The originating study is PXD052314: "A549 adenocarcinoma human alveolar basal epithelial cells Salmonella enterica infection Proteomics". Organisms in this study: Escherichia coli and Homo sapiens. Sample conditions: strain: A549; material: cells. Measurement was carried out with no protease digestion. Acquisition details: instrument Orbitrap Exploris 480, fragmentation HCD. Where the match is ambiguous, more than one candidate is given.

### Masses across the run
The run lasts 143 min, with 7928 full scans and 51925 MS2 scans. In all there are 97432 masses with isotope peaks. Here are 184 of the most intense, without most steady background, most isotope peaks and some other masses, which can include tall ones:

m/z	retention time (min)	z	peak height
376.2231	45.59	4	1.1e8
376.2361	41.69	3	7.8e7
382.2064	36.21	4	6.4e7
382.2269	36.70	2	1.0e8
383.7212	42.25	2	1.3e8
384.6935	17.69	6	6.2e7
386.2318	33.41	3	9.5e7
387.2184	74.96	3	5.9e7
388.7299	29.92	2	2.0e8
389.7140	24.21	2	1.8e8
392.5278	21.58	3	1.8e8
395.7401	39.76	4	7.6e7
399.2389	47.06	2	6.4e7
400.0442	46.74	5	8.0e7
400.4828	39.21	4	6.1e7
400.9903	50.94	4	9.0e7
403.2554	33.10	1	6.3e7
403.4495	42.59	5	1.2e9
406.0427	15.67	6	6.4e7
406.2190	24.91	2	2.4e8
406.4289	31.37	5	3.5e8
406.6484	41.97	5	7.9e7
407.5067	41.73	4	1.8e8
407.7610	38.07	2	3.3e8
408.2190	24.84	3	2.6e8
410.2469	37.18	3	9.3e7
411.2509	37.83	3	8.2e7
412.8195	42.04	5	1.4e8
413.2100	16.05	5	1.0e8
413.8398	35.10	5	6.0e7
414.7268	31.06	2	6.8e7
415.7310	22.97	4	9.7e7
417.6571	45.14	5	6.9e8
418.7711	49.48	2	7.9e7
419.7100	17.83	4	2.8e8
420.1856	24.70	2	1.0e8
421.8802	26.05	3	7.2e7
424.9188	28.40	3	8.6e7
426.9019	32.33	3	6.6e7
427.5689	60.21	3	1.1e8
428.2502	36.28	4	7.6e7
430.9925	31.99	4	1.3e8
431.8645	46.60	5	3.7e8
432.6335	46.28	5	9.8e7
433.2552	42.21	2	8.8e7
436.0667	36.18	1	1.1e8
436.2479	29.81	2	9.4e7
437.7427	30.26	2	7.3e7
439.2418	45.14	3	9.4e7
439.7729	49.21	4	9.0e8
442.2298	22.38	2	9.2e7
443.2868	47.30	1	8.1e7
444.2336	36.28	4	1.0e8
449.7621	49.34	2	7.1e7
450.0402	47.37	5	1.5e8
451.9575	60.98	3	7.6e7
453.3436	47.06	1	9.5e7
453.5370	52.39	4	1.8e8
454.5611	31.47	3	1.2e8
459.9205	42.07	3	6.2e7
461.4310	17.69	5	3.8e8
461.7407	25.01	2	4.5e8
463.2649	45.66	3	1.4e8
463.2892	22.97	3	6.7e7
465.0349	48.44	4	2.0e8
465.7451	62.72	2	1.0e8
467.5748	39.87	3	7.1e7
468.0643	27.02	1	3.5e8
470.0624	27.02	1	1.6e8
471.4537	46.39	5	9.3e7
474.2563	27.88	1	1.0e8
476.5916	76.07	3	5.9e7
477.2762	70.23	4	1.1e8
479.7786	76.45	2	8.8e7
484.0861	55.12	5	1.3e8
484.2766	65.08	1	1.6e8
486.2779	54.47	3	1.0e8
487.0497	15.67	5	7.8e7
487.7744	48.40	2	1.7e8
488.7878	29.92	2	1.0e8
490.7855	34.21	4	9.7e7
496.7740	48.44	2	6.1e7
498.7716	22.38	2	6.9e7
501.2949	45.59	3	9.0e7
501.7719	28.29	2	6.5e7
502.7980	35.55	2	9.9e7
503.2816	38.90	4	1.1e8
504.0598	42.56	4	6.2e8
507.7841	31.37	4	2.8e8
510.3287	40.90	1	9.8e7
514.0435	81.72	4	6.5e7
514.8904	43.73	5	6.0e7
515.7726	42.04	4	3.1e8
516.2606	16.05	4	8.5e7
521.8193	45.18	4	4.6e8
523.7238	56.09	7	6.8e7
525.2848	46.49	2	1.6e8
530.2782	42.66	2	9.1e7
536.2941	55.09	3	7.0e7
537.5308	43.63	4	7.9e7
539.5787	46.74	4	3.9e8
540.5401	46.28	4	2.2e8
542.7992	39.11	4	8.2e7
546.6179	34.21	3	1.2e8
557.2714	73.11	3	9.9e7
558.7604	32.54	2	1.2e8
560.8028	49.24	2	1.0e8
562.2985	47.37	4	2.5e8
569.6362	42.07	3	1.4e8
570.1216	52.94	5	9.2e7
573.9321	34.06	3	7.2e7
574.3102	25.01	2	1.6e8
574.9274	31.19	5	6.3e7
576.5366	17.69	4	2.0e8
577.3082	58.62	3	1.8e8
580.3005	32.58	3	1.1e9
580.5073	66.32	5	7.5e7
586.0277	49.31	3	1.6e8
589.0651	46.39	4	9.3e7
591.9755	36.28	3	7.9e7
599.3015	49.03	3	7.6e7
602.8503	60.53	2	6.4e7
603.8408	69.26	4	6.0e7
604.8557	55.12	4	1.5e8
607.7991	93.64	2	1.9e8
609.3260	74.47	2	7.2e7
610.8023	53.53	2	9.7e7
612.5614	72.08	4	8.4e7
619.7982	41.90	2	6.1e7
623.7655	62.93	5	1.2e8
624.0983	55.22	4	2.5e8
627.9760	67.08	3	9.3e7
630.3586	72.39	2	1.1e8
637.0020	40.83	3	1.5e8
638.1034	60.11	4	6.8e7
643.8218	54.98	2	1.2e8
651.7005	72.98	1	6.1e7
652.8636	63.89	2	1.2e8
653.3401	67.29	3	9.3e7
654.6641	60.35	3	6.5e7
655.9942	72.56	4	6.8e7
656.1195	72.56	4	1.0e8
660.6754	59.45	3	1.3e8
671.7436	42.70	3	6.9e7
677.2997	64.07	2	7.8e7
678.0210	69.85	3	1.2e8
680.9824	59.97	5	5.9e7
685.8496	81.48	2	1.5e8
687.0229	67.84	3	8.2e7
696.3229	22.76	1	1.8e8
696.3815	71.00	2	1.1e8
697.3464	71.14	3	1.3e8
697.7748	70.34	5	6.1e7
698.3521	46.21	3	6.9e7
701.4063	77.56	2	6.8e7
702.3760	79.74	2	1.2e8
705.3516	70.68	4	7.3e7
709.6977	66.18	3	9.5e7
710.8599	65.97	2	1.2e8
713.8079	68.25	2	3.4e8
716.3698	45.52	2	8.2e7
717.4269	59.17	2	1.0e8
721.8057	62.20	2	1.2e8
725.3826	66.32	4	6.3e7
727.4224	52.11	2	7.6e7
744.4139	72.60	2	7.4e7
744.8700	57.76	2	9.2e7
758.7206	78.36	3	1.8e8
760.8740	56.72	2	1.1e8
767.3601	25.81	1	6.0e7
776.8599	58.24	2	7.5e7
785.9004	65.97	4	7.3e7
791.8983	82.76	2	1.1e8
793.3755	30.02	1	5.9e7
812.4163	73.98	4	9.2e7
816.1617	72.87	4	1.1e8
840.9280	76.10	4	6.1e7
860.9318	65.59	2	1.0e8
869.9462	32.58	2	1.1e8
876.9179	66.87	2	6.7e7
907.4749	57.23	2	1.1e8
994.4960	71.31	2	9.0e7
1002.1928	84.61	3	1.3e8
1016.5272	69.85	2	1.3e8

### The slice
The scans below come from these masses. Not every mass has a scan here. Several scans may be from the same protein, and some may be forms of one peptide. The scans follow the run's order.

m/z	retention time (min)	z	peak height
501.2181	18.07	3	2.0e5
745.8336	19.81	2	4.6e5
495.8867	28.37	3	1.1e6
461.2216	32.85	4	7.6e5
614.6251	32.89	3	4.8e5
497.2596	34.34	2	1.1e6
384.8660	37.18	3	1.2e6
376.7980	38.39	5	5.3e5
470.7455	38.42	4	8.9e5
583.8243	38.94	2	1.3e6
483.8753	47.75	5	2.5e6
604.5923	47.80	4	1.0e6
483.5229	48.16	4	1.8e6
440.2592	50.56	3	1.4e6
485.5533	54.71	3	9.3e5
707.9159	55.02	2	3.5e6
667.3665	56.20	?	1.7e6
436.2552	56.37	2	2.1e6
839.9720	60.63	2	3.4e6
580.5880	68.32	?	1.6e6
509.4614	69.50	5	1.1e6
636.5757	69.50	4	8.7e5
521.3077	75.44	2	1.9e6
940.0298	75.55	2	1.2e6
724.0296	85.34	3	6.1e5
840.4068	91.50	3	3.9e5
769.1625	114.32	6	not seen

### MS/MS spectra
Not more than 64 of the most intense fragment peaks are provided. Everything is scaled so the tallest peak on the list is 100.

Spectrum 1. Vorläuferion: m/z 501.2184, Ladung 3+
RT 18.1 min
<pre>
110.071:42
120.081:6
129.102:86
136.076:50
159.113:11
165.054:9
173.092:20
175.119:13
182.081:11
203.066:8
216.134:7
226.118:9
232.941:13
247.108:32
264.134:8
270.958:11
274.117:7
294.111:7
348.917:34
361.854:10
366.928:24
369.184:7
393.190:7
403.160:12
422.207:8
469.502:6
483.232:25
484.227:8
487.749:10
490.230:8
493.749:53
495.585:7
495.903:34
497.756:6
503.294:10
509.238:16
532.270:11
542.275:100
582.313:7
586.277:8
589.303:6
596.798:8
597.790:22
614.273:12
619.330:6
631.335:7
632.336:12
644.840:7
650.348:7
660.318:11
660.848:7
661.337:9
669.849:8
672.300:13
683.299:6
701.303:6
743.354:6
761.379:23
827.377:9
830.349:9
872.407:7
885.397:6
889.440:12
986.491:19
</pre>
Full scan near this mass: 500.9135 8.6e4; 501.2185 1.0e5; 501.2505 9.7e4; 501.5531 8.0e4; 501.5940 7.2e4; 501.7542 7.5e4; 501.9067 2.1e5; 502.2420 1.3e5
Peak annotations: {"imm. Y": 136.076, "y2+": 294.111, "b3+": 369.184, "y3+": 422.207, "b4+": 483.232, "y4+": 509.238, "a5+": 586.277, "b5+": 614.273, "y5+": 672.300, "b6-H2O+": 683.299, "b6+": 701.303, "b7+": 830.349}
Likeliest peptide: RPDNMSEYSKQM(ox) (99%)
Source protein: Histone deacetylase 1 (HDAC1, Q13547) (or a close relative)

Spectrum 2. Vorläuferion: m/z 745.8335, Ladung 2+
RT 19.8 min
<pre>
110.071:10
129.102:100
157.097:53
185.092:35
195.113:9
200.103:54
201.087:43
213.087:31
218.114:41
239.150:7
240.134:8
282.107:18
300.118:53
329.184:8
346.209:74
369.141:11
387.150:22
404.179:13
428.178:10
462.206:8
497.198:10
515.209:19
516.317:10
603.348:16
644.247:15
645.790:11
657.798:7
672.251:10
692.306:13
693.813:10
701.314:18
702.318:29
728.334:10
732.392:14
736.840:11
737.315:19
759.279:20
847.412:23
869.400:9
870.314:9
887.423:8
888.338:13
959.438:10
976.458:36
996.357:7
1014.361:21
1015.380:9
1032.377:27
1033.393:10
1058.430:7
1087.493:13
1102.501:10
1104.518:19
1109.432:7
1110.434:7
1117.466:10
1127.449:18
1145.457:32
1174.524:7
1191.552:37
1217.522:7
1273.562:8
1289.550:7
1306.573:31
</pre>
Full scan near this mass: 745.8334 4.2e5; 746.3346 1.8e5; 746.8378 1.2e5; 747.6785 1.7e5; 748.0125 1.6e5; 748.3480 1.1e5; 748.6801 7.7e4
Peak annotations: {"a2+": 157.097, "b2+": 185.092, "y2-H2O+": 200.103, "y2-NH3+": 201.087, "int. PD": 213.087, "y2+": 218.114, "b3-H2O+": 282.107, "b3+": 300.118, "y3-NH3+": 329.184, "y3+": 346.209, "b4-H2O+": 369.141, "b4+": 387.150, "int. PDSQ": 428.178, "b5-H2O+": 497.198, "b5+": 515.209, "y5+": 516.317, "y6+": 603.348, "b6+": 644.247, "int. PDSQED": 672.251, "b13-H2O++": 692.306, "y13-NH3++": 693.813, "b13++": 701.314, "y13++": 702.318, "y7+": 732.392, "prec-H2O++": 736.840, "prec-NH3++": 737.315, "b7+": 759.279, "y8+": 847.412, "b8-H2O+": 870.314, "y9-NH3+": 959.438, "y9+": 976.458, "b10-H2O+": 1014.361, "b10+": 1032.377, "y10-NH3+": 1087.493, "y10+": 1104.518, "a11+": 1117.466, "b11-H2O+": 1127.449, "b11+": 1145.457, "y11-NH3+": 1174.524, "y11+": 1191.552, "b12+": 1273.562, "y12-NH3+": 1289.550, "y12+": 1306.573}
Likeliest peptide: SPDSQEDESGIKQA (99%)
Source protein: Acyl-protein thioesterase 1 (LYPLA1, O75608)

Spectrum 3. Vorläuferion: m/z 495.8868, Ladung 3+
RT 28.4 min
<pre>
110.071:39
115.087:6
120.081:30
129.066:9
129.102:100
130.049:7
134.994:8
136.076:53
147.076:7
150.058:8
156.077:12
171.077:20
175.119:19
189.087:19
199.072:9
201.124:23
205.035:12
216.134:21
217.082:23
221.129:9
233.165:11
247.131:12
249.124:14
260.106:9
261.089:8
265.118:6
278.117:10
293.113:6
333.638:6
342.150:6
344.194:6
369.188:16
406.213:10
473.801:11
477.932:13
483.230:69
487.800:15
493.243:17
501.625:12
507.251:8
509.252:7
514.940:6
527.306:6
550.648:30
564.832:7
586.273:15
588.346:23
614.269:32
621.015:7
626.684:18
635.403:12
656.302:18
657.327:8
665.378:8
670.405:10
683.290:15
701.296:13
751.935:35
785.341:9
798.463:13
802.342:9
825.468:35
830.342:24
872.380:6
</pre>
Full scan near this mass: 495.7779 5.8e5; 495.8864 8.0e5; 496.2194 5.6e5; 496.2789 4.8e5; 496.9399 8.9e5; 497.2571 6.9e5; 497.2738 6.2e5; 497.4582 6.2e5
Compared with scan 1, this peptide measures about 15.99 Da lighter. Recurring here: that scan's b3+, b4+, b5+, b6+ and b7+. Shifted by that mass: scan 1's y2+ to 278.117, y3+ to 406.213, y4+ to 493.243, y5+ to 656.302.
Peak annotations: {"imm. Y": 136.076, "y1+": 150.058, "y2-H2O+": 260.106, "y2-NH3+": 261.089, "y2+": 278.117, "b6-H2O++": 342.150, "int. SKQ": 344.194, "b3+": 369.188, "y3+": 406.213, "b4+": 483.230, "y4+": 493.243, "a5+": 586.273, "b5+": 614.269, "y5+": 656.302, "b6-H2O+": 683.290, "b6+": 701.296, "y6+": 785.341, "b7+": 830.342, "y7+": 872.380}
Likeliest peptide: RPDNMSEYSKQM (99%)
Source protein: Histone deacetylase 1 (HDAC1, Q13547) (or a close relative)

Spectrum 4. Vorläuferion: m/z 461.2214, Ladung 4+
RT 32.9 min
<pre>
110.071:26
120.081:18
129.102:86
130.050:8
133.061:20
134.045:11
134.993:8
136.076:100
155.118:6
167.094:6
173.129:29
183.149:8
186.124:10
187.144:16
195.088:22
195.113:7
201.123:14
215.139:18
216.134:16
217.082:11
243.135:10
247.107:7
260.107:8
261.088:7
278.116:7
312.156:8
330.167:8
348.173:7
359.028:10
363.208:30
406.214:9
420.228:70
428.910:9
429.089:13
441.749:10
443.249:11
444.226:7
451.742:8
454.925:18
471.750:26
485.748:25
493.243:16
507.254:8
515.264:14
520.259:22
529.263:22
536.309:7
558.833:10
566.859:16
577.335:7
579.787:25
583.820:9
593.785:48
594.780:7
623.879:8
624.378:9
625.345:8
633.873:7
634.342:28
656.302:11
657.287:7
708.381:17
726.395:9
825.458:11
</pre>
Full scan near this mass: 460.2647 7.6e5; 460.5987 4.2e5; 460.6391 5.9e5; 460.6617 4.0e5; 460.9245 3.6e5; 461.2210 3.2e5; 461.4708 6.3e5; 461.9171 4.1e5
Against scan 3, the neutral mass is about 356.22 Da heavier. Shared peaks include scan 3's y2+, y3+, y4+ and y5+.
Peak annotations: {"imm. Y": 136.076, "y2-H2O+": 260.107, "y2-NH3+": 261.088, "y2+": 278.116, "b6++": 363.208, "y3+": 406.214, "b7++": 420.228, "b8++": 485.748, "y4+": 493.243, "int. YSKQ": 507.254, "b9-H2O++": 520.259, "b9++": 529.263, "b10++": 593.785, "y5+": 656.302, "b6-NH3+": 708.381}
Likeliest peptide: RSIRPDNMSEYSKQM (99%)
Source protein: Histone deacetylase 1 (HDAC1, Q13547) (or a close relative)

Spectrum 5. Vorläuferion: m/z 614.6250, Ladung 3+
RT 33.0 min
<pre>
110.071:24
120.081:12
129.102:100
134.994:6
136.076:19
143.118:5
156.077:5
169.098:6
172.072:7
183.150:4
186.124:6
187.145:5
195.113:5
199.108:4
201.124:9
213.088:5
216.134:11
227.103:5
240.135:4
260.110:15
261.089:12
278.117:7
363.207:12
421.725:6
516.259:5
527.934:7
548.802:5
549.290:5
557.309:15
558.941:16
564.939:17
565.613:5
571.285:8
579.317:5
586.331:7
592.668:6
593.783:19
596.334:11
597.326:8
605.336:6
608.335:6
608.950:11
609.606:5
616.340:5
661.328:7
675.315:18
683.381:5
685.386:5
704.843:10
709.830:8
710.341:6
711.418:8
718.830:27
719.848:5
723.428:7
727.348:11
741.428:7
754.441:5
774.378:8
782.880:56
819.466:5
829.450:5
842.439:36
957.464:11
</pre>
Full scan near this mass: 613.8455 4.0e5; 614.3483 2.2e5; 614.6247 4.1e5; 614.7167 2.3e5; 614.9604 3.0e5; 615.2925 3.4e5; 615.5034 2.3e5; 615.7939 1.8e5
Same neutral mass as scan 4, in a different charge state and at about the same time. Recurring here: that scan's b6++, b10++ and y2+.
Peak annotations: {"imm. Y": 136.076, "y2-NH3+": 261.089, "y2+": 278.117, "b6++": 363.207, "b10++": 593.783, "prec-NH3+++": 608.950, "b11++": 675.315, "b12-H2O++": 709.830, "b12++": 718.830, "b13++": 782.880}
Likeliest peptide: RSIRPDNMSEYSKQM (90%)
Source protein: Histone deacetylase 1 (HDAC1, Q13547) (or a close relative)

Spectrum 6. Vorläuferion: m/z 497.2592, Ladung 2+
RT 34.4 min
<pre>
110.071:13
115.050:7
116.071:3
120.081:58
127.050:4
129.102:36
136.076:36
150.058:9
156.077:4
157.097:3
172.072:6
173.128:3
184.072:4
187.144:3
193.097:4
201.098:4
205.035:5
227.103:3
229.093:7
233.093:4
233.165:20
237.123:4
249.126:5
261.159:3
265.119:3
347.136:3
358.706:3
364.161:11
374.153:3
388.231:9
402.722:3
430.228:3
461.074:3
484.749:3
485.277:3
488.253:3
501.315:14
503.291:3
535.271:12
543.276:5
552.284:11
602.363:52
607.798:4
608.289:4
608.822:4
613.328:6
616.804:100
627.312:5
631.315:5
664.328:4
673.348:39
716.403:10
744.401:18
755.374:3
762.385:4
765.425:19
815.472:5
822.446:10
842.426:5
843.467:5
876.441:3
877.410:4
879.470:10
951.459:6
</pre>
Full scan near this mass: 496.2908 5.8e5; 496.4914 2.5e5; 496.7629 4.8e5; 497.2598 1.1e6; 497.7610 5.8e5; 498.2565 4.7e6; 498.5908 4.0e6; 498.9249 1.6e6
Peak annotations: {"b2+": 115.050, "imm. Y": 136.076, "b3+": 172.072, "a4+": 201.098, "b4+": 229.093, "y3+": 388.231, "y7-H2O++": 402.722, "prec-H2O++": 488.253, "y4+": 501.315, "y5+": 602.363, "b8+": 762.385, "y6+": 765.425, "y7+": 822.446, "b9+": 876.441, "y8+": 879.470}
Likeliest peptide: GGGGYTIRNV (99%)
Source protein: Histone deacetylase 1 (HDAC1, Q13547) (or a close relative)

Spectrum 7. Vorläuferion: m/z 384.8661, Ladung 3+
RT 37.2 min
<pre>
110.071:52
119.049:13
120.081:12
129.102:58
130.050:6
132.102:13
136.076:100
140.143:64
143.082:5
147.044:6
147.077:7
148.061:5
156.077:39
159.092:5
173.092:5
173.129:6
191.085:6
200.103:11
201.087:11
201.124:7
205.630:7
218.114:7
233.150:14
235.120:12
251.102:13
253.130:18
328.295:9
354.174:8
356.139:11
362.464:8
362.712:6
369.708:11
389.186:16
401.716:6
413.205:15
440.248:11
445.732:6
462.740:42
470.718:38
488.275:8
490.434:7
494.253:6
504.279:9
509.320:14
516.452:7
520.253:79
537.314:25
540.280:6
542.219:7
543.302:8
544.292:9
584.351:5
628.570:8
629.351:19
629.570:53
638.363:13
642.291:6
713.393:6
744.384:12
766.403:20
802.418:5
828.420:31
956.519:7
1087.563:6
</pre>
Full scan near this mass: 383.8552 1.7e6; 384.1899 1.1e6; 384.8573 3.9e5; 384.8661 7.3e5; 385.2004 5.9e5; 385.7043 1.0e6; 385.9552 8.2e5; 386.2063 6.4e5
Peak annotations: nothing assigned
Likeliest peptide: unknown

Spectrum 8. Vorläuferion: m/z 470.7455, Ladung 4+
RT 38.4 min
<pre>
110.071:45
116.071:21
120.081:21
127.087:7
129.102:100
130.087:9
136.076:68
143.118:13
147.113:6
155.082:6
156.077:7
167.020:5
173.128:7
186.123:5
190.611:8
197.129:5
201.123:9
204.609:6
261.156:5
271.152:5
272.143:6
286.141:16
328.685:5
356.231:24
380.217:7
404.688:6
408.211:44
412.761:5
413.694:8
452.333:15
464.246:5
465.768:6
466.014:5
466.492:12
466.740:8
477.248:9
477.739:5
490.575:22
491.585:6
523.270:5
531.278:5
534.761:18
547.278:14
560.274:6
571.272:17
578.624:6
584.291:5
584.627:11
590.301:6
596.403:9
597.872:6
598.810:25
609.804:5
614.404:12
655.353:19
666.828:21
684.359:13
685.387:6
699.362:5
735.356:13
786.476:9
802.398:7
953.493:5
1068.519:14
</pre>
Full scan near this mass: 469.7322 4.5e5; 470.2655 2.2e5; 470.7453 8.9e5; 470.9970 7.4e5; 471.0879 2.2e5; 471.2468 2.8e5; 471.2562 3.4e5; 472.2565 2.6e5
Peak annotations: {"imm. H": 110.071, "y1-H2O+": 129.102, "y1-NH3+": 130.087, "imm. Y": 136.076, "y1+": 147.113, "y2-H2O+": 186.123, "b3++": 204.609, "y3+": 261.156, "b2+": 271.152, "b4++": 286.141, "a3+": 380.217, "b3+": 408.211, "b7++": 464.246, "prec-NH3++++": 466.492, "prec-NH3++++ 13C": 466.740, "y8++": 477.248, "y9++": 534.761, "b4+": 571.272, "b14+++": 578.624, "y10-NH3++": 590.301, "y10++": 598.810, "y11++": 655.353, "b5+": 684.359, "y8+": 953.493, "y9+": 1068.519}
Likeliest peptide: RNHYLKDIERMYGGK (99%)
Source protein: Long-chain-fatty-acid--CoA ligase 4 (ACSL4, O60488)

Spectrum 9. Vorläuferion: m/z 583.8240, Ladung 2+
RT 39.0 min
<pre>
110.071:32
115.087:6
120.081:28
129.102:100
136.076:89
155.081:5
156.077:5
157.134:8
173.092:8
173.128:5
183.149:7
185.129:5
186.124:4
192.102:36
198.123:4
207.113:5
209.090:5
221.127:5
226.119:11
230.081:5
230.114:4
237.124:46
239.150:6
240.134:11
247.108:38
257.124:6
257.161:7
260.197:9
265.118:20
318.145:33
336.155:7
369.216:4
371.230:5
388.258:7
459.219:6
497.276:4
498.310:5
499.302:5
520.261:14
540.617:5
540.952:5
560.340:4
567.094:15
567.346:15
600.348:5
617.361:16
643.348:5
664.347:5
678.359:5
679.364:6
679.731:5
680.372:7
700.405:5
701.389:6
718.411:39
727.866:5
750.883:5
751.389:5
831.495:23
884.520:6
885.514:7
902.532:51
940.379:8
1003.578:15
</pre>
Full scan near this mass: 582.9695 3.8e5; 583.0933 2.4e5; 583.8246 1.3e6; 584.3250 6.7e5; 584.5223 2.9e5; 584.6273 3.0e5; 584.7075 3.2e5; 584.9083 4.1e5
Peak annotations: {"imm. Y": 136.076, "int. TA-H2O": 155.081, "int. AL-CO": 157.134, "int. TA": 173.092, "int. AL": 185.129, "int. TQ": 230.114, "a2+": 237.124, "b2-H2O+": 247.108, "int. QQ": 257.124, "int. QK": 257.161, "y2+": 260.197, "b2+": 265.118, "b3-H2O+": 318.145, "b3+": 336.155, "y3-NH3+": 371.230, "y3+": 388.258, "int. TTQQ": 459.219, "y5+": 617.361, "y6-H2O+": 700.405, "y6-NH3+": 701.389, "y6+": 718.411, "y7+": 831.495, "y8-H2O+": 884.520, "y8-NH3+": 885.514, "y8+": 902.532, "y9+": 1003.578}
Likeliest peptide: YTALTTQQKL (99%)
Source protein: Acyl-protein thioesterase 1 (LYPLA1, O75608)

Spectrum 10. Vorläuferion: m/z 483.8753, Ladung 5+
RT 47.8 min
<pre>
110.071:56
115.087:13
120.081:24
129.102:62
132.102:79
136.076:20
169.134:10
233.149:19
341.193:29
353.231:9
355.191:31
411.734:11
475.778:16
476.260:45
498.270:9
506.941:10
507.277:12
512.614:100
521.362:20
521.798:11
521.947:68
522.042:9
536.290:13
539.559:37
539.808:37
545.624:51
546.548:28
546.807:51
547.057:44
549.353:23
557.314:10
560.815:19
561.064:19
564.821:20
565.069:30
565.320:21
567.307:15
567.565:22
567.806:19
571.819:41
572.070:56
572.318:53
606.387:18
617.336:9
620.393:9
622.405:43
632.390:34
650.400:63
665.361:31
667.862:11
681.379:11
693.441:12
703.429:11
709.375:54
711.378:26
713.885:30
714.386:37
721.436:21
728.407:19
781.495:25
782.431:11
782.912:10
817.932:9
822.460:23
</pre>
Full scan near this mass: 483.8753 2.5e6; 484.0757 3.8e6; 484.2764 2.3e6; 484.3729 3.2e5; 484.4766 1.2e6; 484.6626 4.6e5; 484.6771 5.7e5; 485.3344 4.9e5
Peak annotations: {"imm. H": 110.071, "y1+": 132.102, "imm. Y": 136.076, "y2+": 233.149, "int. PVR": 353.231, "b7++": 355.191, "b8++": 411.734, "b9++": 475.778, "b13+++": 476.260, "b14+++": 521.947, "b15+++": 545.624, "int. PVRPV": 549.353, "b10++": 557.314, "b6+": 572.318, "int. PVRPVT": 650.400, "b12++": 665.361, "a7+": 681.379, "b7+": 709.375, "b13++": 713.885, "b13++ 13C": 714.386, "b20+++": 728.407, "y7+": 781.495, "b15++": 817.932, "b8+": 822.460}
Likeliest peptide: AGIRSSHIKYICPHAPVRPVTL (99%)
Source protein: Acyl-protein thioesterase 1 (LYPLA1, O75608)

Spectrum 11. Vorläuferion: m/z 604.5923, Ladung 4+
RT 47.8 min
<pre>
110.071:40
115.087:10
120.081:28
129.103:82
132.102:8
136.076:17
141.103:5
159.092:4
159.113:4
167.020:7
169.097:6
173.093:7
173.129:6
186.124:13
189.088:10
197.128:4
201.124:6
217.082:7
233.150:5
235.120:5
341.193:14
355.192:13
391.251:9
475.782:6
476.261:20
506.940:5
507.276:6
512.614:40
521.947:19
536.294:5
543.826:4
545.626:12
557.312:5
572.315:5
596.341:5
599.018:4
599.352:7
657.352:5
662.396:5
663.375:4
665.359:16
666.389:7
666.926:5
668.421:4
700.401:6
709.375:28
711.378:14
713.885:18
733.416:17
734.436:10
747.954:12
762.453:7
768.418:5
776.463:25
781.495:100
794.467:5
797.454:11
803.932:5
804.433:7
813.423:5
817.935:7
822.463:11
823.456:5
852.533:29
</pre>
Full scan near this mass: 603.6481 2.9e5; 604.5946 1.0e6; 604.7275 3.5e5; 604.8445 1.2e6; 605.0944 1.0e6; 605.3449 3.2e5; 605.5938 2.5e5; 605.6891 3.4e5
The same neutral mass as scan 10, at another charge and at about the same time. Shared peaks include that scan's b13++, b13+++, b14+++, b15++, b15+++, y1+, y2+ and y7+.
Peak annotations: {"imm. H": 110.071, "y1+": 132.102, "imm. Y": 136.076, "int. AP-CO": 141.103, "int. AP": 169.097, "int. VT-CO": 173.129, "int. PV": 197.128, "int. VT": 201.124, "y2+": 233.150, "int. PH": 235.120, "b7++": 355.192, "y7++": 391.251, "b9++": 475.782, "b13+++": 476.261, "b14+++": 521.947, "y10++": 543.826, "b15+++": 545.626, "b10++": 557.312, "b6+": 572.315, "b12++": 665.359, "b7+": 709.375, "b13++": 713.885, "y7+": 781.495, "a8+": 794.467, "y14++": 797.454, "b15++": 817.935, "b8+": 822.463, "y8+": 852.533}
Likeliest peptide: AGIRSSHIKYICPHAPVRPVTL (99%)
Source protein: Acyl-protein thioesterase 1 (LYPLA1, O75608)

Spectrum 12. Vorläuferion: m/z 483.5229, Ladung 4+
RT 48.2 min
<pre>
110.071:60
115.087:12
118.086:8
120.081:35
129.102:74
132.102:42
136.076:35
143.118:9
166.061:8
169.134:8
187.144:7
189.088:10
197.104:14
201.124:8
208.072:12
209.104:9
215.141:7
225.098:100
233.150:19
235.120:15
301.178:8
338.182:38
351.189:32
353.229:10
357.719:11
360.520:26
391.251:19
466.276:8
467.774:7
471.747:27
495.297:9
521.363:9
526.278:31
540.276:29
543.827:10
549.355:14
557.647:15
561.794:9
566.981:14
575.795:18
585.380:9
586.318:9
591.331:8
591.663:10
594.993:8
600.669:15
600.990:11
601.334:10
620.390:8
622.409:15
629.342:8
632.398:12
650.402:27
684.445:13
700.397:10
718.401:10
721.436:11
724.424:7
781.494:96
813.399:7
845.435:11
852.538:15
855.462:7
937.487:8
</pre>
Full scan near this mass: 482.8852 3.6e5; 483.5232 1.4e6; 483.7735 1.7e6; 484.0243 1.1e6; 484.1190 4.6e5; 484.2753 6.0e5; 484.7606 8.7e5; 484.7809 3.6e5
Relative to scan 11, the neutral mass is about 484.28 Da lighter. The peaks in common include scan 11's y1+, y2+, y7+, y7++, y8+ and y10++. Moved by the same mass, divided by the ion's charge: scan 11's b7+ to 225.098 (b2+ here), b8+ to 338.182 (b3+ here), b13++ to 471.747 (b8++ here), b14+++ to 360.520 (b9+++ here), b15++ to 575.795 (b10++ here).
Peak annotations: {"imm. H": 110.071, "y1+": 132.102, "imm. Y": 136.076, "a2+": 197.104, "int. VT": 201.124, "int. HA": 209.104, "y2-H2O+": 215.141, "b2+": 225.098, "y2+": 233.150, "int. PH": 235.120, "b3+": 338.182, "int. PVR": 353.229, "b9+++": 360.520, "y7++": 391.251, "b4+": 466.276, "b8++": 471.747, "y9++": 495.297, "b9++": 540.276, "y10++": 543.827, "int. PVRPV": 549.355, "b15+++": 566.981, "b10++": 575.795, "y11-H2O++": 586.318, "b16+++": 600.669, "b5+": 629.342, "int. PVRPVT": 650.402, "y6+": 684.445, "y7+": 781.494, "b7+": 845.435, "y8+": 852.538}
Likeliest peptide: SHIKYICPHAPVRPVTL (99%)
Source protein: Acyl-protein thioesterase 1 (LYPLA1, O75608)

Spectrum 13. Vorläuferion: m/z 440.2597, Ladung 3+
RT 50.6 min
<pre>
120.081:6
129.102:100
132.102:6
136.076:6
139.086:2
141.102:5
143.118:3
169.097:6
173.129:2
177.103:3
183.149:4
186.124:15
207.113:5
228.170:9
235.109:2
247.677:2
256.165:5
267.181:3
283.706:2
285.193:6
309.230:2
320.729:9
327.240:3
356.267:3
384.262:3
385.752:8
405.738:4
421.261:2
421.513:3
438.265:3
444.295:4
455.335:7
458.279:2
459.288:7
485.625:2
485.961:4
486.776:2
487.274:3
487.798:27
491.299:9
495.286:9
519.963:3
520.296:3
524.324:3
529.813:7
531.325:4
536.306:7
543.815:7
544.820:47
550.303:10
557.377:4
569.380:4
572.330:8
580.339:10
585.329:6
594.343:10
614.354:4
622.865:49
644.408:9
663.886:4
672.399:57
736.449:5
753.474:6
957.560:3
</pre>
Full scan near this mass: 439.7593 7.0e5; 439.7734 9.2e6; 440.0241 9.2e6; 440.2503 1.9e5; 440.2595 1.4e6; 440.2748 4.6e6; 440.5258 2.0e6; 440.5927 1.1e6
Peak annotations: {"y1+": 132.102, "b2+": 228.170, "b5-H2O++": 247.677, "b6++": 285.193, "b3-H2O+": 309.230, "b3+": 327.240, "b4+": 455.335, "b12++": 543.815, "b6+": 569.380, "b13++": 594.343}
Likeliest peptide: KVVKGGSSGKGTTL (90%)
Source protein: 2'-5'-oligoadenylate synthase 1 (OAS1, P00973)

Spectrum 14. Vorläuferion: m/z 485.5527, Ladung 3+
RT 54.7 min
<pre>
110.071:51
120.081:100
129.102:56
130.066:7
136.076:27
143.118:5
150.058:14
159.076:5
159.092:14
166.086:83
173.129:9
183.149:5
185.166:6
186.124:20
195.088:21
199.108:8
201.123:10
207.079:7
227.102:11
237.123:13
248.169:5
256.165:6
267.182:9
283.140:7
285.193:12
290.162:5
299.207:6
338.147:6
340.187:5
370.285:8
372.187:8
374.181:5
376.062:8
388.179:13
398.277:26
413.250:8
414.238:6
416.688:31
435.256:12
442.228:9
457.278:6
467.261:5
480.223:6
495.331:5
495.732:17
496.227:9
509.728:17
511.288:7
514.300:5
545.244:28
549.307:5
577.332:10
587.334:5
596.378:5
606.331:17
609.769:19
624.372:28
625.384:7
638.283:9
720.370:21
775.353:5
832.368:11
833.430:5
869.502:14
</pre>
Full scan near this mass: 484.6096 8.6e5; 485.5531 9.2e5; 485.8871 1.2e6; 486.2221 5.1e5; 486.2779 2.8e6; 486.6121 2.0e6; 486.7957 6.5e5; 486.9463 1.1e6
Peak annotations: {"imm. H": 110.071, "imm. F": 120.081, "int. TG": 159.076, "imm. W": 159.092, "y1+": 166.086, "b2+": 195.088, "y2+": 237.123, "b3-H2O+": 290.162, "b8++": 388.179, "b9++": 416.688, "b5+": 480.223, "b10++": 509.728, "b11++": 545.244, "b12++": 609.769, "b7+": 638.283, "b8+": 775.353, "b9+": 832.368}
Likeliest peptide: HGLGDTGHGWAEAF (99%)
Source protein: Acyl-protein thioesterase 1 (LYPLA1, O75608)
Likely interfering peptide: GKVIPELNGKLTGM/3 at m/z 486.28, with y1+ 150.058, b2+ 186.124, y2+ 207.079, b3+ 285.193, b4+ 398.277, b5+ 495.331, y5+ 549.307, y6+ 606.331, b6+ 624.372, y7+ 720.370

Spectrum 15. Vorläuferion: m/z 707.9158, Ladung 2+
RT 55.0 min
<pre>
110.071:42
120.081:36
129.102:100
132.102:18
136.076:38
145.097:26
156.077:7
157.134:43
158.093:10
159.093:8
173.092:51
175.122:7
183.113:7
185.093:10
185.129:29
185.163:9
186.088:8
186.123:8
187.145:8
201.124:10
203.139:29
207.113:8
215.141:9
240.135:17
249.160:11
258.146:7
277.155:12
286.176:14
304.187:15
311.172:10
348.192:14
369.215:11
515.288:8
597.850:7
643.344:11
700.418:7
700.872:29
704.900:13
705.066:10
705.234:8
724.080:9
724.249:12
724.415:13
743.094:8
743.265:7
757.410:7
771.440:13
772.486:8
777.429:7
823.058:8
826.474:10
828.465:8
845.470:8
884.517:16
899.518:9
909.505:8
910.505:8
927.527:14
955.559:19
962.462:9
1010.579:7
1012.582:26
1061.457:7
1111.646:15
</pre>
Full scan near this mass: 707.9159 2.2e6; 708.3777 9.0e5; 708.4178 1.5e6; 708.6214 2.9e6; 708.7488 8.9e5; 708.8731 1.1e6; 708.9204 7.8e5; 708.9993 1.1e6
Peak annotations: {"y1+": 132.102, "a2+": 157.134, "b2+": 185.129, "y2+": 203.139, "int. GVT-H2O": 240.135, "int. GVT": 258.146, "b3+": 286.176, "y3+": 304.187, "b4-H2O+": 369.215, "b5+": 515.288, "b12-H2O++": 597.850, "b6+": 643.344, "b7+": 771.440, "b8+": 884.517, "b9+": 955.559, "b10+": 1012.582, "b11+": 1111.646}
Likeliest peptide: ALTTQQKLAGVTAL (99%)
Source protein: Acyl-protein thioesterase 1 (LYPLA1, O75608)

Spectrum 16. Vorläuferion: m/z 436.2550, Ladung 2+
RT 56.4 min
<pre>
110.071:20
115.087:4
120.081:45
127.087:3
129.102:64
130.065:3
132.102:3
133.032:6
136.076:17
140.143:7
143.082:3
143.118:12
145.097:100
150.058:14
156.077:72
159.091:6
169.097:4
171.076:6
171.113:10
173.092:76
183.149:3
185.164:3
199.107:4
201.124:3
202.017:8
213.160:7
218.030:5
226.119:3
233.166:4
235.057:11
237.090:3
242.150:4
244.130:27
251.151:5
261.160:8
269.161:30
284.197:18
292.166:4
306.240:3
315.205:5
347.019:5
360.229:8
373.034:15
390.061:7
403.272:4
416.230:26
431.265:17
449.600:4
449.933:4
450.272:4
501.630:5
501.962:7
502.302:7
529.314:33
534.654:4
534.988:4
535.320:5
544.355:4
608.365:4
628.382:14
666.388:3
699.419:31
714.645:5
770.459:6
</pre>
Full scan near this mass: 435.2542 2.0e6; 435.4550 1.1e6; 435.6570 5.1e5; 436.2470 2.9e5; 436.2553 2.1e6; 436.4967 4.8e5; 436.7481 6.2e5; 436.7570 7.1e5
Peak annotations: {"imm. H": 110.071, "int. AA-CO": 115.087, "imm. F": 120.081, "int. AA": 143.082, "int. AV-CO": 143.118, "a2+": 145.097, "y1+": 156.077, "int. AV": 171.113, "b2+": 173.092, "int. VI-CO": 185.164, "int. VI": 213.160, "b3-H2O+": 226.119, "int. IF-CO": 233.166, "int. AAV": 242.150, "b3+": 244.130, "y2-H2O+": 251.151, "int. IF": 261.160, "y2+": 269.161, "int. AVI": 284.197, "int. VIF": 360.229, "y3+": 416.230, "int. AVIF": 431.265, "y4+": 529.314, "y5+": 628.382, "y6+": 699.419, "y7+": 770.459}
Likeliest peptide: TAAVIFLH (99%)
Source protein: Acyl-protein thioesterase 1 (LYPLA1, O75608) (or a close relative)

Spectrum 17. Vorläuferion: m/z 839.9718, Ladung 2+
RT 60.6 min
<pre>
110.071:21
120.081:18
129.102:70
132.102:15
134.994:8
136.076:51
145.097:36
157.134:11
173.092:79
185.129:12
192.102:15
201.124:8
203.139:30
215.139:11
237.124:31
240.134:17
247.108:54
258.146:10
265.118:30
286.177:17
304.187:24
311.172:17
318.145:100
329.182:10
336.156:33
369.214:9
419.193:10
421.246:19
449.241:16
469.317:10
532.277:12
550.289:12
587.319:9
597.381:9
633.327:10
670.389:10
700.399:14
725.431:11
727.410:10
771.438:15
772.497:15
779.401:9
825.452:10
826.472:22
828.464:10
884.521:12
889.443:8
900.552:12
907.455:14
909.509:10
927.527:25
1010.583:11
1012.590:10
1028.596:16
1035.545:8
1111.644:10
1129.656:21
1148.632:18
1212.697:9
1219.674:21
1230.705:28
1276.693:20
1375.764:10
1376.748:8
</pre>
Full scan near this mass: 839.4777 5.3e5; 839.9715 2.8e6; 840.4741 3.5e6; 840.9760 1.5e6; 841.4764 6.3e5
Compared with scan 15, this peptide measures about 264.11 Da heavier. Recurring here: that scan's y1+, y2+ and y3+. Shifted by that mass: scan 15's b2+ to 449.241 (b4+ here), b3+ to 550.289 (b5+ here), b5+ to 779.401 (b7+ here), b6+ to 907.455 (b8+ here), b7+ to 1035.545 (b9+ here).
Peak annotations: {"y1+": 132.102, "imm. Y": 136.076, "int. TA-CO": 145.097, "int. TA": 173.092, "y2-H2O+": 185.129, "int. VT": 201.124, "y2+": 203.139, "int. LT": 215.139, "a2+": 237.124, "int. GVT-H2O": 240.134, "b2-H2O+": 247.108, "int. GVT": 258.146, "b2+": 265.118, "y3-H2O+": 286.177, "y3+": 304.187, "b3-H2O+": 318.145, "int. AGVT": 329.182, "b3+": 336.156, "a4+": 421.246, "b4+": 449.241, "b5-H2O+": 532.277, "b5+": 550.289, "b6-H2O+": 633.327, "y8+": 772.497, "b7+": 779.401, "b8-H2O+": 889.443, "y9+": 900.552, "b8+": 907.455, "b9+": 1035.545, "y11-H2O+": 1111.644, "y11+": 1129.656, "b10+": 1148.632, "y12-H2O+": 1212.697, "b11+": 1219.674, "y12+": 1230.705, "b12+": 1276.693, "b13+": 1375.764}
Likeliest peptide: YTALTTQQKLAGVTAL (99%)
Source protein: Acyl-protein thioesterase 1 (LYPLA1, O75608)

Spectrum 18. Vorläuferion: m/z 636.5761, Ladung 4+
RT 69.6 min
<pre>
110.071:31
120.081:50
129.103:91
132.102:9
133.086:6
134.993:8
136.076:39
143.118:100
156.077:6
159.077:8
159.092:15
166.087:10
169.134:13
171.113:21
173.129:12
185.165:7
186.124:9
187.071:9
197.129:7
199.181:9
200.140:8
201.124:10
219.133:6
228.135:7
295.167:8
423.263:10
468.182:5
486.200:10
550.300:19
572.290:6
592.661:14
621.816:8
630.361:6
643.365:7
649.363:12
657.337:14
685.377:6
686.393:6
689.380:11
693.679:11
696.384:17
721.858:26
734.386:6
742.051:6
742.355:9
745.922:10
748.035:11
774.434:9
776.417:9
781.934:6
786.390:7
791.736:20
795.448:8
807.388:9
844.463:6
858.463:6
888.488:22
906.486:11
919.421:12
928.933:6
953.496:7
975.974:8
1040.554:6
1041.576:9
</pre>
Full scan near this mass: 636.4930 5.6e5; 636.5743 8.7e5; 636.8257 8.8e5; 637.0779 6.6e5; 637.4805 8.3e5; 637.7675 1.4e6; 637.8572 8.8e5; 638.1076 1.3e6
Peak annotations: {"imm. H": 110.071, "imm. F": 120.081, "y1+": 132.102, "imm. Y": 136.076, "a2+": 143.118, "imm. W": 159.092, "b2+": 171.113, "a3+": 200.140, "b3+": 228.135, "y2+": 295.167, "y3+": 423.263, "y12++": 696.384, "y20+++": 734.386, "y22+++": 791.736, "y17++": 953.496}
Likeliest peptide: GLGDTGHGWAEAFAGIRSSHIKYI (90%)
Source protein: Acyl-protein thioesterase 1 (LYPLA1, O75608)

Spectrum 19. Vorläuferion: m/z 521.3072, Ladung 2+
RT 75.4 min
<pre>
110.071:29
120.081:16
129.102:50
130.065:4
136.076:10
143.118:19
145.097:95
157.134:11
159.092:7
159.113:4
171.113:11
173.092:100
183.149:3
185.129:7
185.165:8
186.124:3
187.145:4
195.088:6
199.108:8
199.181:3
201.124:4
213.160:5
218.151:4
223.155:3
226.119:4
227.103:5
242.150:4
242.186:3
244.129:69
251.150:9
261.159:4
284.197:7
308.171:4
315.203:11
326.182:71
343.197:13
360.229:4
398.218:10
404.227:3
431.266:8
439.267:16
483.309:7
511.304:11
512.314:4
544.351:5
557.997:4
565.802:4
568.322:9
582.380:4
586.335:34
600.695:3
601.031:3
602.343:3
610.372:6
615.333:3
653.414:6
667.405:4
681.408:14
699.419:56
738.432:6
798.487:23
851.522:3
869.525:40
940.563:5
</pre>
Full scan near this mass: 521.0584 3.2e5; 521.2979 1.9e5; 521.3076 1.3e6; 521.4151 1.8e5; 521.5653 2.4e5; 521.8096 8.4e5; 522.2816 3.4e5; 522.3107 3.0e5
Against scan 16, the neutral mass is about 170.10 Da heavier. The peaks in common include scan 16's b2+ and b3+. Shifted by that mass: that scan's y1+ to 326.182 (y3+ here), y2+ to 439.267 (y4+ here), y3+ to 586.335 (y5+ here), y4+ to 699.419 (y6+ here), y5+ to 798.487 (y7+ here).
Peak annotations: {"imm. H": 110.071, "imm. F": 120.081, "a2+": 145.097, "y2-H2O+": 171.113, "b2+": 173.092, "int. VI-CO": 185.165, "int. HG": 195.088, "int. VI": 213.160, "int. LH-CO": 223.155, "b3-H2O+": 226.119, "int. AAV": 242.150, "b3+": 244.129, "int. LH": 251.150, "int. IF": 261.159, "int. AVI": 284.197, "y3-H2O+": 308.171, "a4+": 315.203, "y3+": 326.182, "b4+": 343.197, "int. VIF": 360.229, "int. FLH": 398.218, "int. AVIF": 431.266, "y4+": 439.267, "int. IFLH": 511.304, "y5+": 586.335, "y6+": 699.419, "y7+": 798.487, "y8+": 869.525, "y9+": 940.563}
Likeliest peptide: TAAVIFLHGL (99%)
Source protein: Acyl-protein thioesterase 1 (LYPLA1, O75608) (or a close relative)

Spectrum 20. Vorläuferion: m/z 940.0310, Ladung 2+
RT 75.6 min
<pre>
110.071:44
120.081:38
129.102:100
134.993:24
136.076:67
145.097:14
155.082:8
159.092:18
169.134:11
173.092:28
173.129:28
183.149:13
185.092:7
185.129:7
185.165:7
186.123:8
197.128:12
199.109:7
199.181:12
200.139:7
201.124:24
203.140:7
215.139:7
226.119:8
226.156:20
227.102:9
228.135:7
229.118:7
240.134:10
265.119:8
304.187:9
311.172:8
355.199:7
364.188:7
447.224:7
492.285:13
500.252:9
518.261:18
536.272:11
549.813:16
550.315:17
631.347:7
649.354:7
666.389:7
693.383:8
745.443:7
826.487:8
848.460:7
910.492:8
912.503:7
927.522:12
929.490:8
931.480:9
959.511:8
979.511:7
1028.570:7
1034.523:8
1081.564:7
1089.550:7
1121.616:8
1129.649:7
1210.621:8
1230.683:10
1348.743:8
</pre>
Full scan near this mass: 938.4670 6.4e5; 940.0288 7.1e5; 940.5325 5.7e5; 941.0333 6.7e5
Against scan 17, this peptide measures about 200.12 Da heavier. The peaks in common include scan 17's y2+, y3+ and y11+. Moved by the same mass: scan 17's b3+ to 536.272 (b5+ here), b4+ to 649.354 (b6+ here), b7+ to 979.511 (b9+ here), b10+ to 1348.743 (b12+ here).
Peak annotations: {"imm. Y": 136.076, "a2+": 173.129, "y2-H2O+": 185.129, "b2+": 201.124, "y2+": 203.140, "int. AGV": 228.135, "y3+": 304.187, "b3+": 364.188, "b4-H2O+": 447.224, "b5-H2O+": 518.261, "b5+": 536.272, "b6-H2O+": 631.347, "b6+": 649.354, "b9+": 979.511, "b10-H2O+": 1089.550, "y11+": 1129.649, "b12+": 1348.743}
Likeliest peptide: SLYTALTTQQKLAGVTAL (99%)
Source protein: Acyl-protein thioesterase 1 (LYPLA1, O75608)

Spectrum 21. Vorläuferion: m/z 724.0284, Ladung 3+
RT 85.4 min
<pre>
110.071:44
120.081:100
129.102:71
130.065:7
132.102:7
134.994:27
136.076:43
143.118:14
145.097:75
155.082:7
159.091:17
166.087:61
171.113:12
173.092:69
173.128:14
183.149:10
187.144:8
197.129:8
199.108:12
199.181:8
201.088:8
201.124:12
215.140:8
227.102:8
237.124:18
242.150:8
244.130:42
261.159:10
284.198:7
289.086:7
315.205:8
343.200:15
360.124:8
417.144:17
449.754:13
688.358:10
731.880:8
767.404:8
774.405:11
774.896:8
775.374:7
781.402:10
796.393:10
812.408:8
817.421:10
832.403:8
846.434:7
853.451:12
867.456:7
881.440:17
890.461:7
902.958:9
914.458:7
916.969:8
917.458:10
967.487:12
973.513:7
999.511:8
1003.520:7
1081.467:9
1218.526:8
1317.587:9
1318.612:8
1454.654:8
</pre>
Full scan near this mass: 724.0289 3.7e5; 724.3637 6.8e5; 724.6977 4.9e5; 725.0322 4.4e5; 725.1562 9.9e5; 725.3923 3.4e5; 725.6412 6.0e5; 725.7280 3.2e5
Relative to scan 14, this peptide measures about 715.43 Da heavier. Recurring here: scan 14's y1+ and y2+. Moved by the same mass, divided by the ion's charge: scan 14's b9++ to 774.405 (b16++ here), b10++ to 867.456 (b17++ here), b11++ to 902.958 (b18++ here), b12++ to 967.487 (b19++ here).
Peak annotations: {"imm. H": 110.071, "imm. F": 120.081, "int. AV-CO": 143.118, "a2+": 145.097, "b2-H2O+": 155.082, "imm. W": 159.091, "y1+": 166.087, "int. AV": 171.113, "b2+": 173.092, "int. AE": 201.088, "y2+": 237.124, "int. AAV": 242.150, "b3+": 244.130, "int. IF": 261.159, "int. AVI": 284.198, "a4+": 315.205, "b4+": 343.200, "b16++": 774.405, "y15-H2O++": 775.374, "b17++": 867.456, "b18++": 902.958, "y17++": 914.458, "b19++": 967.487, "y19++": 999.511, "y13+": 1317.587, "y14+": 1454.654}
Likeliest peptide: TAAVIFLHGLGDTGHGWAEAF (99%)
Source protein: Acyl-protein thioesterase 1 (LYPLA1, O75608)

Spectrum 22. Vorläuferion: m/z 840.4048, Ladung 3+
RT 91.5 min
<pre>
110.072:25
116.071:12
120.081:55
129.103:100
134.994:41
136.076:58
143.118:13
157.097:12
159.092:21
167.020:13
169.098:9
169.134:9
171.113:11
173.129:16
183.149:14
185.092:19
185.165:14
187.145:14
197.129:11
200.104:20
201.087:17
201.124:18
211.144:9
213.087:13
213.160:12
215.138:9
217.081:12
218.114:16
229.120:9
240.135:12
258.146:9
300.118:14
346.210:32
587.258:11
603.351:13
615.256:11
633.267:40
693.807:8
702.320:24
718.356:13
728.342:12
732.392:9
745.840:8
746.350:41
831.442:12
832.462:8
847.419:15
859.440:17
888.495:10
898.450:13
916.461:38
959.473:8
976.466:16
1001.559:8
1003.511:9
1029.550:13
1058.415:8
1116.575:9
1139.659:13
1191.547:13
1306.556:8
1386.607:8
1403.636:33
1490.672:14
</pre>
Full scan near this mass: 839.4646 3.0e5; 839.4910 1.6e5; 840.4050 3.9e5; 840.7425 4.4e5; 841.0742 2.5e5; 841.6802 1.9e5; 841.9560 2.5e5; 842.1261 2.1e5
Compared with scan 2, the neutral mass is about 1028.54 Da heavier. Shared peaks include scan 2's y2+, y3+, y6+, y7+, y8+, y9+, y11+ and y13++.
Peak annotations: {"imm. F": 120.081, "int. IG-CO": 143.118, "a2+": 157.097, "imm. W": 159.092, "int. IG": 171.113, "int. LS-CO": 173.129, "b2+": 185.092, "y2-H2O+": 200.104, "y2-NH3+": 201.087, "int. LS": 201.124, "int. PD": 213.087, "int. ES": 217.081, "y2+": 218.114, "int. DI": 229.120, "int. GLS-H2O": 240.135, "int. GLS": 258.146, "int. SPD": 300.118, "y3+": 346.210, "y6+": 603.351, "b5-H2O+": 615.256, "b5+": 633.267, "y13-NH3++": 693.807, "y13++": 702.320, "a6+": 718.356, "b6-H2O+": 728.342, "y7+": 732.392, "y14++": 745.840, "b6+": 746.350, "a7+": 831.442, "y8+": 847.419, "b7+": 859.440, "b8-H2O+": 898.450, "b8+": 916.461, "y9+": 976.466, "b9+": 1029.550, "b10+": 1116.575, "y11+": 1191.547, "y13-NH3+": 1386.607, "y13+": 1403.636, "y14+": 1490.672}
Likeliest peptide: PSWFDIIGLSPDSQEDESGIKQA (99%)
Source protein: Acyl-protein thioesterase 1 (LYPLA1, O75608)

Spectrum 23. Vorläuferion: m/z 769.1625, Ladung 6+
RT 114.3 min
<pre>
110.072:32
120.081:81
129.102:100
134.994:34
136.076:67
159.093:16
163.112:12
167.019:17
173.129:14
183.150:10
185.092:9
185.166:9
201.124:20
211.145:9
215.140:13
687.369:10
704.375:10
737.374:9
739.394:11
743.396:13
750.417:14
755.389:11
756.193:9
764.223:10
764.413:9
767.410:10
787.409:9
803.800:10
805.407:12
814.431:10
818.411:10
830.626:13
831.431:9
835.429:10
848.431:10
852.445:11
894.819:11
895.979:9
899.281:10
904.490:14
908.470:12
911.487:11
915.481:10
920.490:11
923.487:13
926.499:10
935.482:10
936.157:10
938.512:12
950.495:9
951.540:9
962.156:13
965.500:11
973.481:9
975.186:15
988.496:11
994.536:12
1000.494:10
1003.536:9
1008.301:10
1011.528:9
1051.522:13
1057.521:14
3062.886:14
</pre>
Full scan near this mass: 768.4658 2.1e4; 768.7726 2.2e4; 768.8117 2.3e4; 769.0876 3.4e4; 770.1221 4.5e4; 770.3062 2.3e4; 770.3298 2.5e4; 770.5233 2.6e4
Peak annotations: nothing assigned
Likeliest peptide: unknown

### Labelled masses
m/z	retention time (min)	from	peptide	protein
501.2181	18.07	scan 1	RPDNMSEYSKQM(ox)	HDAC1 (or a close relative)
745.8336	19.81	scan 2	SPDSQEDESGIKQA	LYPLA1
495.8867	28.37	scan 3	RPDNMSEYSKQM	HDAC1 (or a close relative)
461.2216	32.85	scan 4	RSIRPDNMSEYSKQM	HDAC1 (or a close relative)
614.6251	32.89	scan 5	RSIRPDNMSEYSKQM	HDAC1 (or a close relative)
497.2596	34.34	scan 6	GGGGYTIRNV	HDAC1 (or a close relative)
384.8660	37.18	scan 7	not assigned	-
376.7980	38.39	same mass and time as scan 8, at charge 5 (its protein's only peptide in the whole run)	RNHYLKDIERMYGGK	ACSL4 (rests on one peptide)
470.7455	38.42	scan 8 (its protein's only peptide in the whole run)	RNHYLKDIERMYGGK	ACSL4 (rests on one peptide)
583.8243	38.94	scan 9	YTALTTQQKL	LYPLA1
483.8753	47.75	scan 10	AGIRSSHIKYICPHAPVRPVTL	LYPLA1
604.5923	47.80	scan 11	AGIRSSHIKYICPHAPVRPVTL	LYPLA1
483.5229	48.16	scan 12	SHIKYICPHAPVRPVTL	LYPLA1
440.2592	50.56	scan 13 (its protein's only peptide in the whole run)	KVVKGGSSGKGTTL	OAS1 (rests on one peptide)
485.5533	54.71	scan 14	HGLGDTGHGWAEAF	LYPLA1
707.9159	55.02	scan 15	ALTTQQKLAGVTAL	LYPLA1
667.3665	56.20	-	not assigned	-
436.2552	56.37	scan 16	TAAVIFLH	LYPLA1 (or a close relative)
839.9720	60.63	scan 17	YTALTTQQKLAGVTAL	LYPLA1
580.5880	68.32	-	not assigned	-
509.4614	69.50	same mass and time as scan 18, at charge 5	GLGDTGHGWAEAFAGIRSSHIKYI	LYPLA1
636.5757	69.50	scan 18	GLGDTGHGWAEAFAGIRSSHIKYI	LYPLA1
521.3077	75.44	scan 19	TAAVIFLHGL	LYPLA1 (or a close relative)
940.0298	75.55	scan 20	SLYTALTTQQKLAGVTAL	LYPLA1
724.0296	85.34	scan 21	TAAVIFLHGLGDTGHGWAEAF	LYPLA1
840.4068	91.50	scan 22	PSWFDIIGLSPDSQEDESGIKQA	LYPLA1
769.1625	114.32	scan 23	not assigned	-

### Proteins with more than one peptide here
- Scans 1, 3, 4, 5 and 6: 3 peptides of Histone deacetylase 1 (HDAC1, Q13547). These scans cover residues 77-91 and 299-308 of its 482 residues. Each could also come from a close relative.
- Scans 2, 9, 10, 11, 12, 14, 15, 16, 17, 18, 19, 20, 21 and 22: 13 peptides of Acyl-protein thioesterase 1 (LYPLA1, O75608). These scans cover residues 21-63, 70-92 and 125-142 of its 230 residues. 2 of the peptides could also come from a close relative.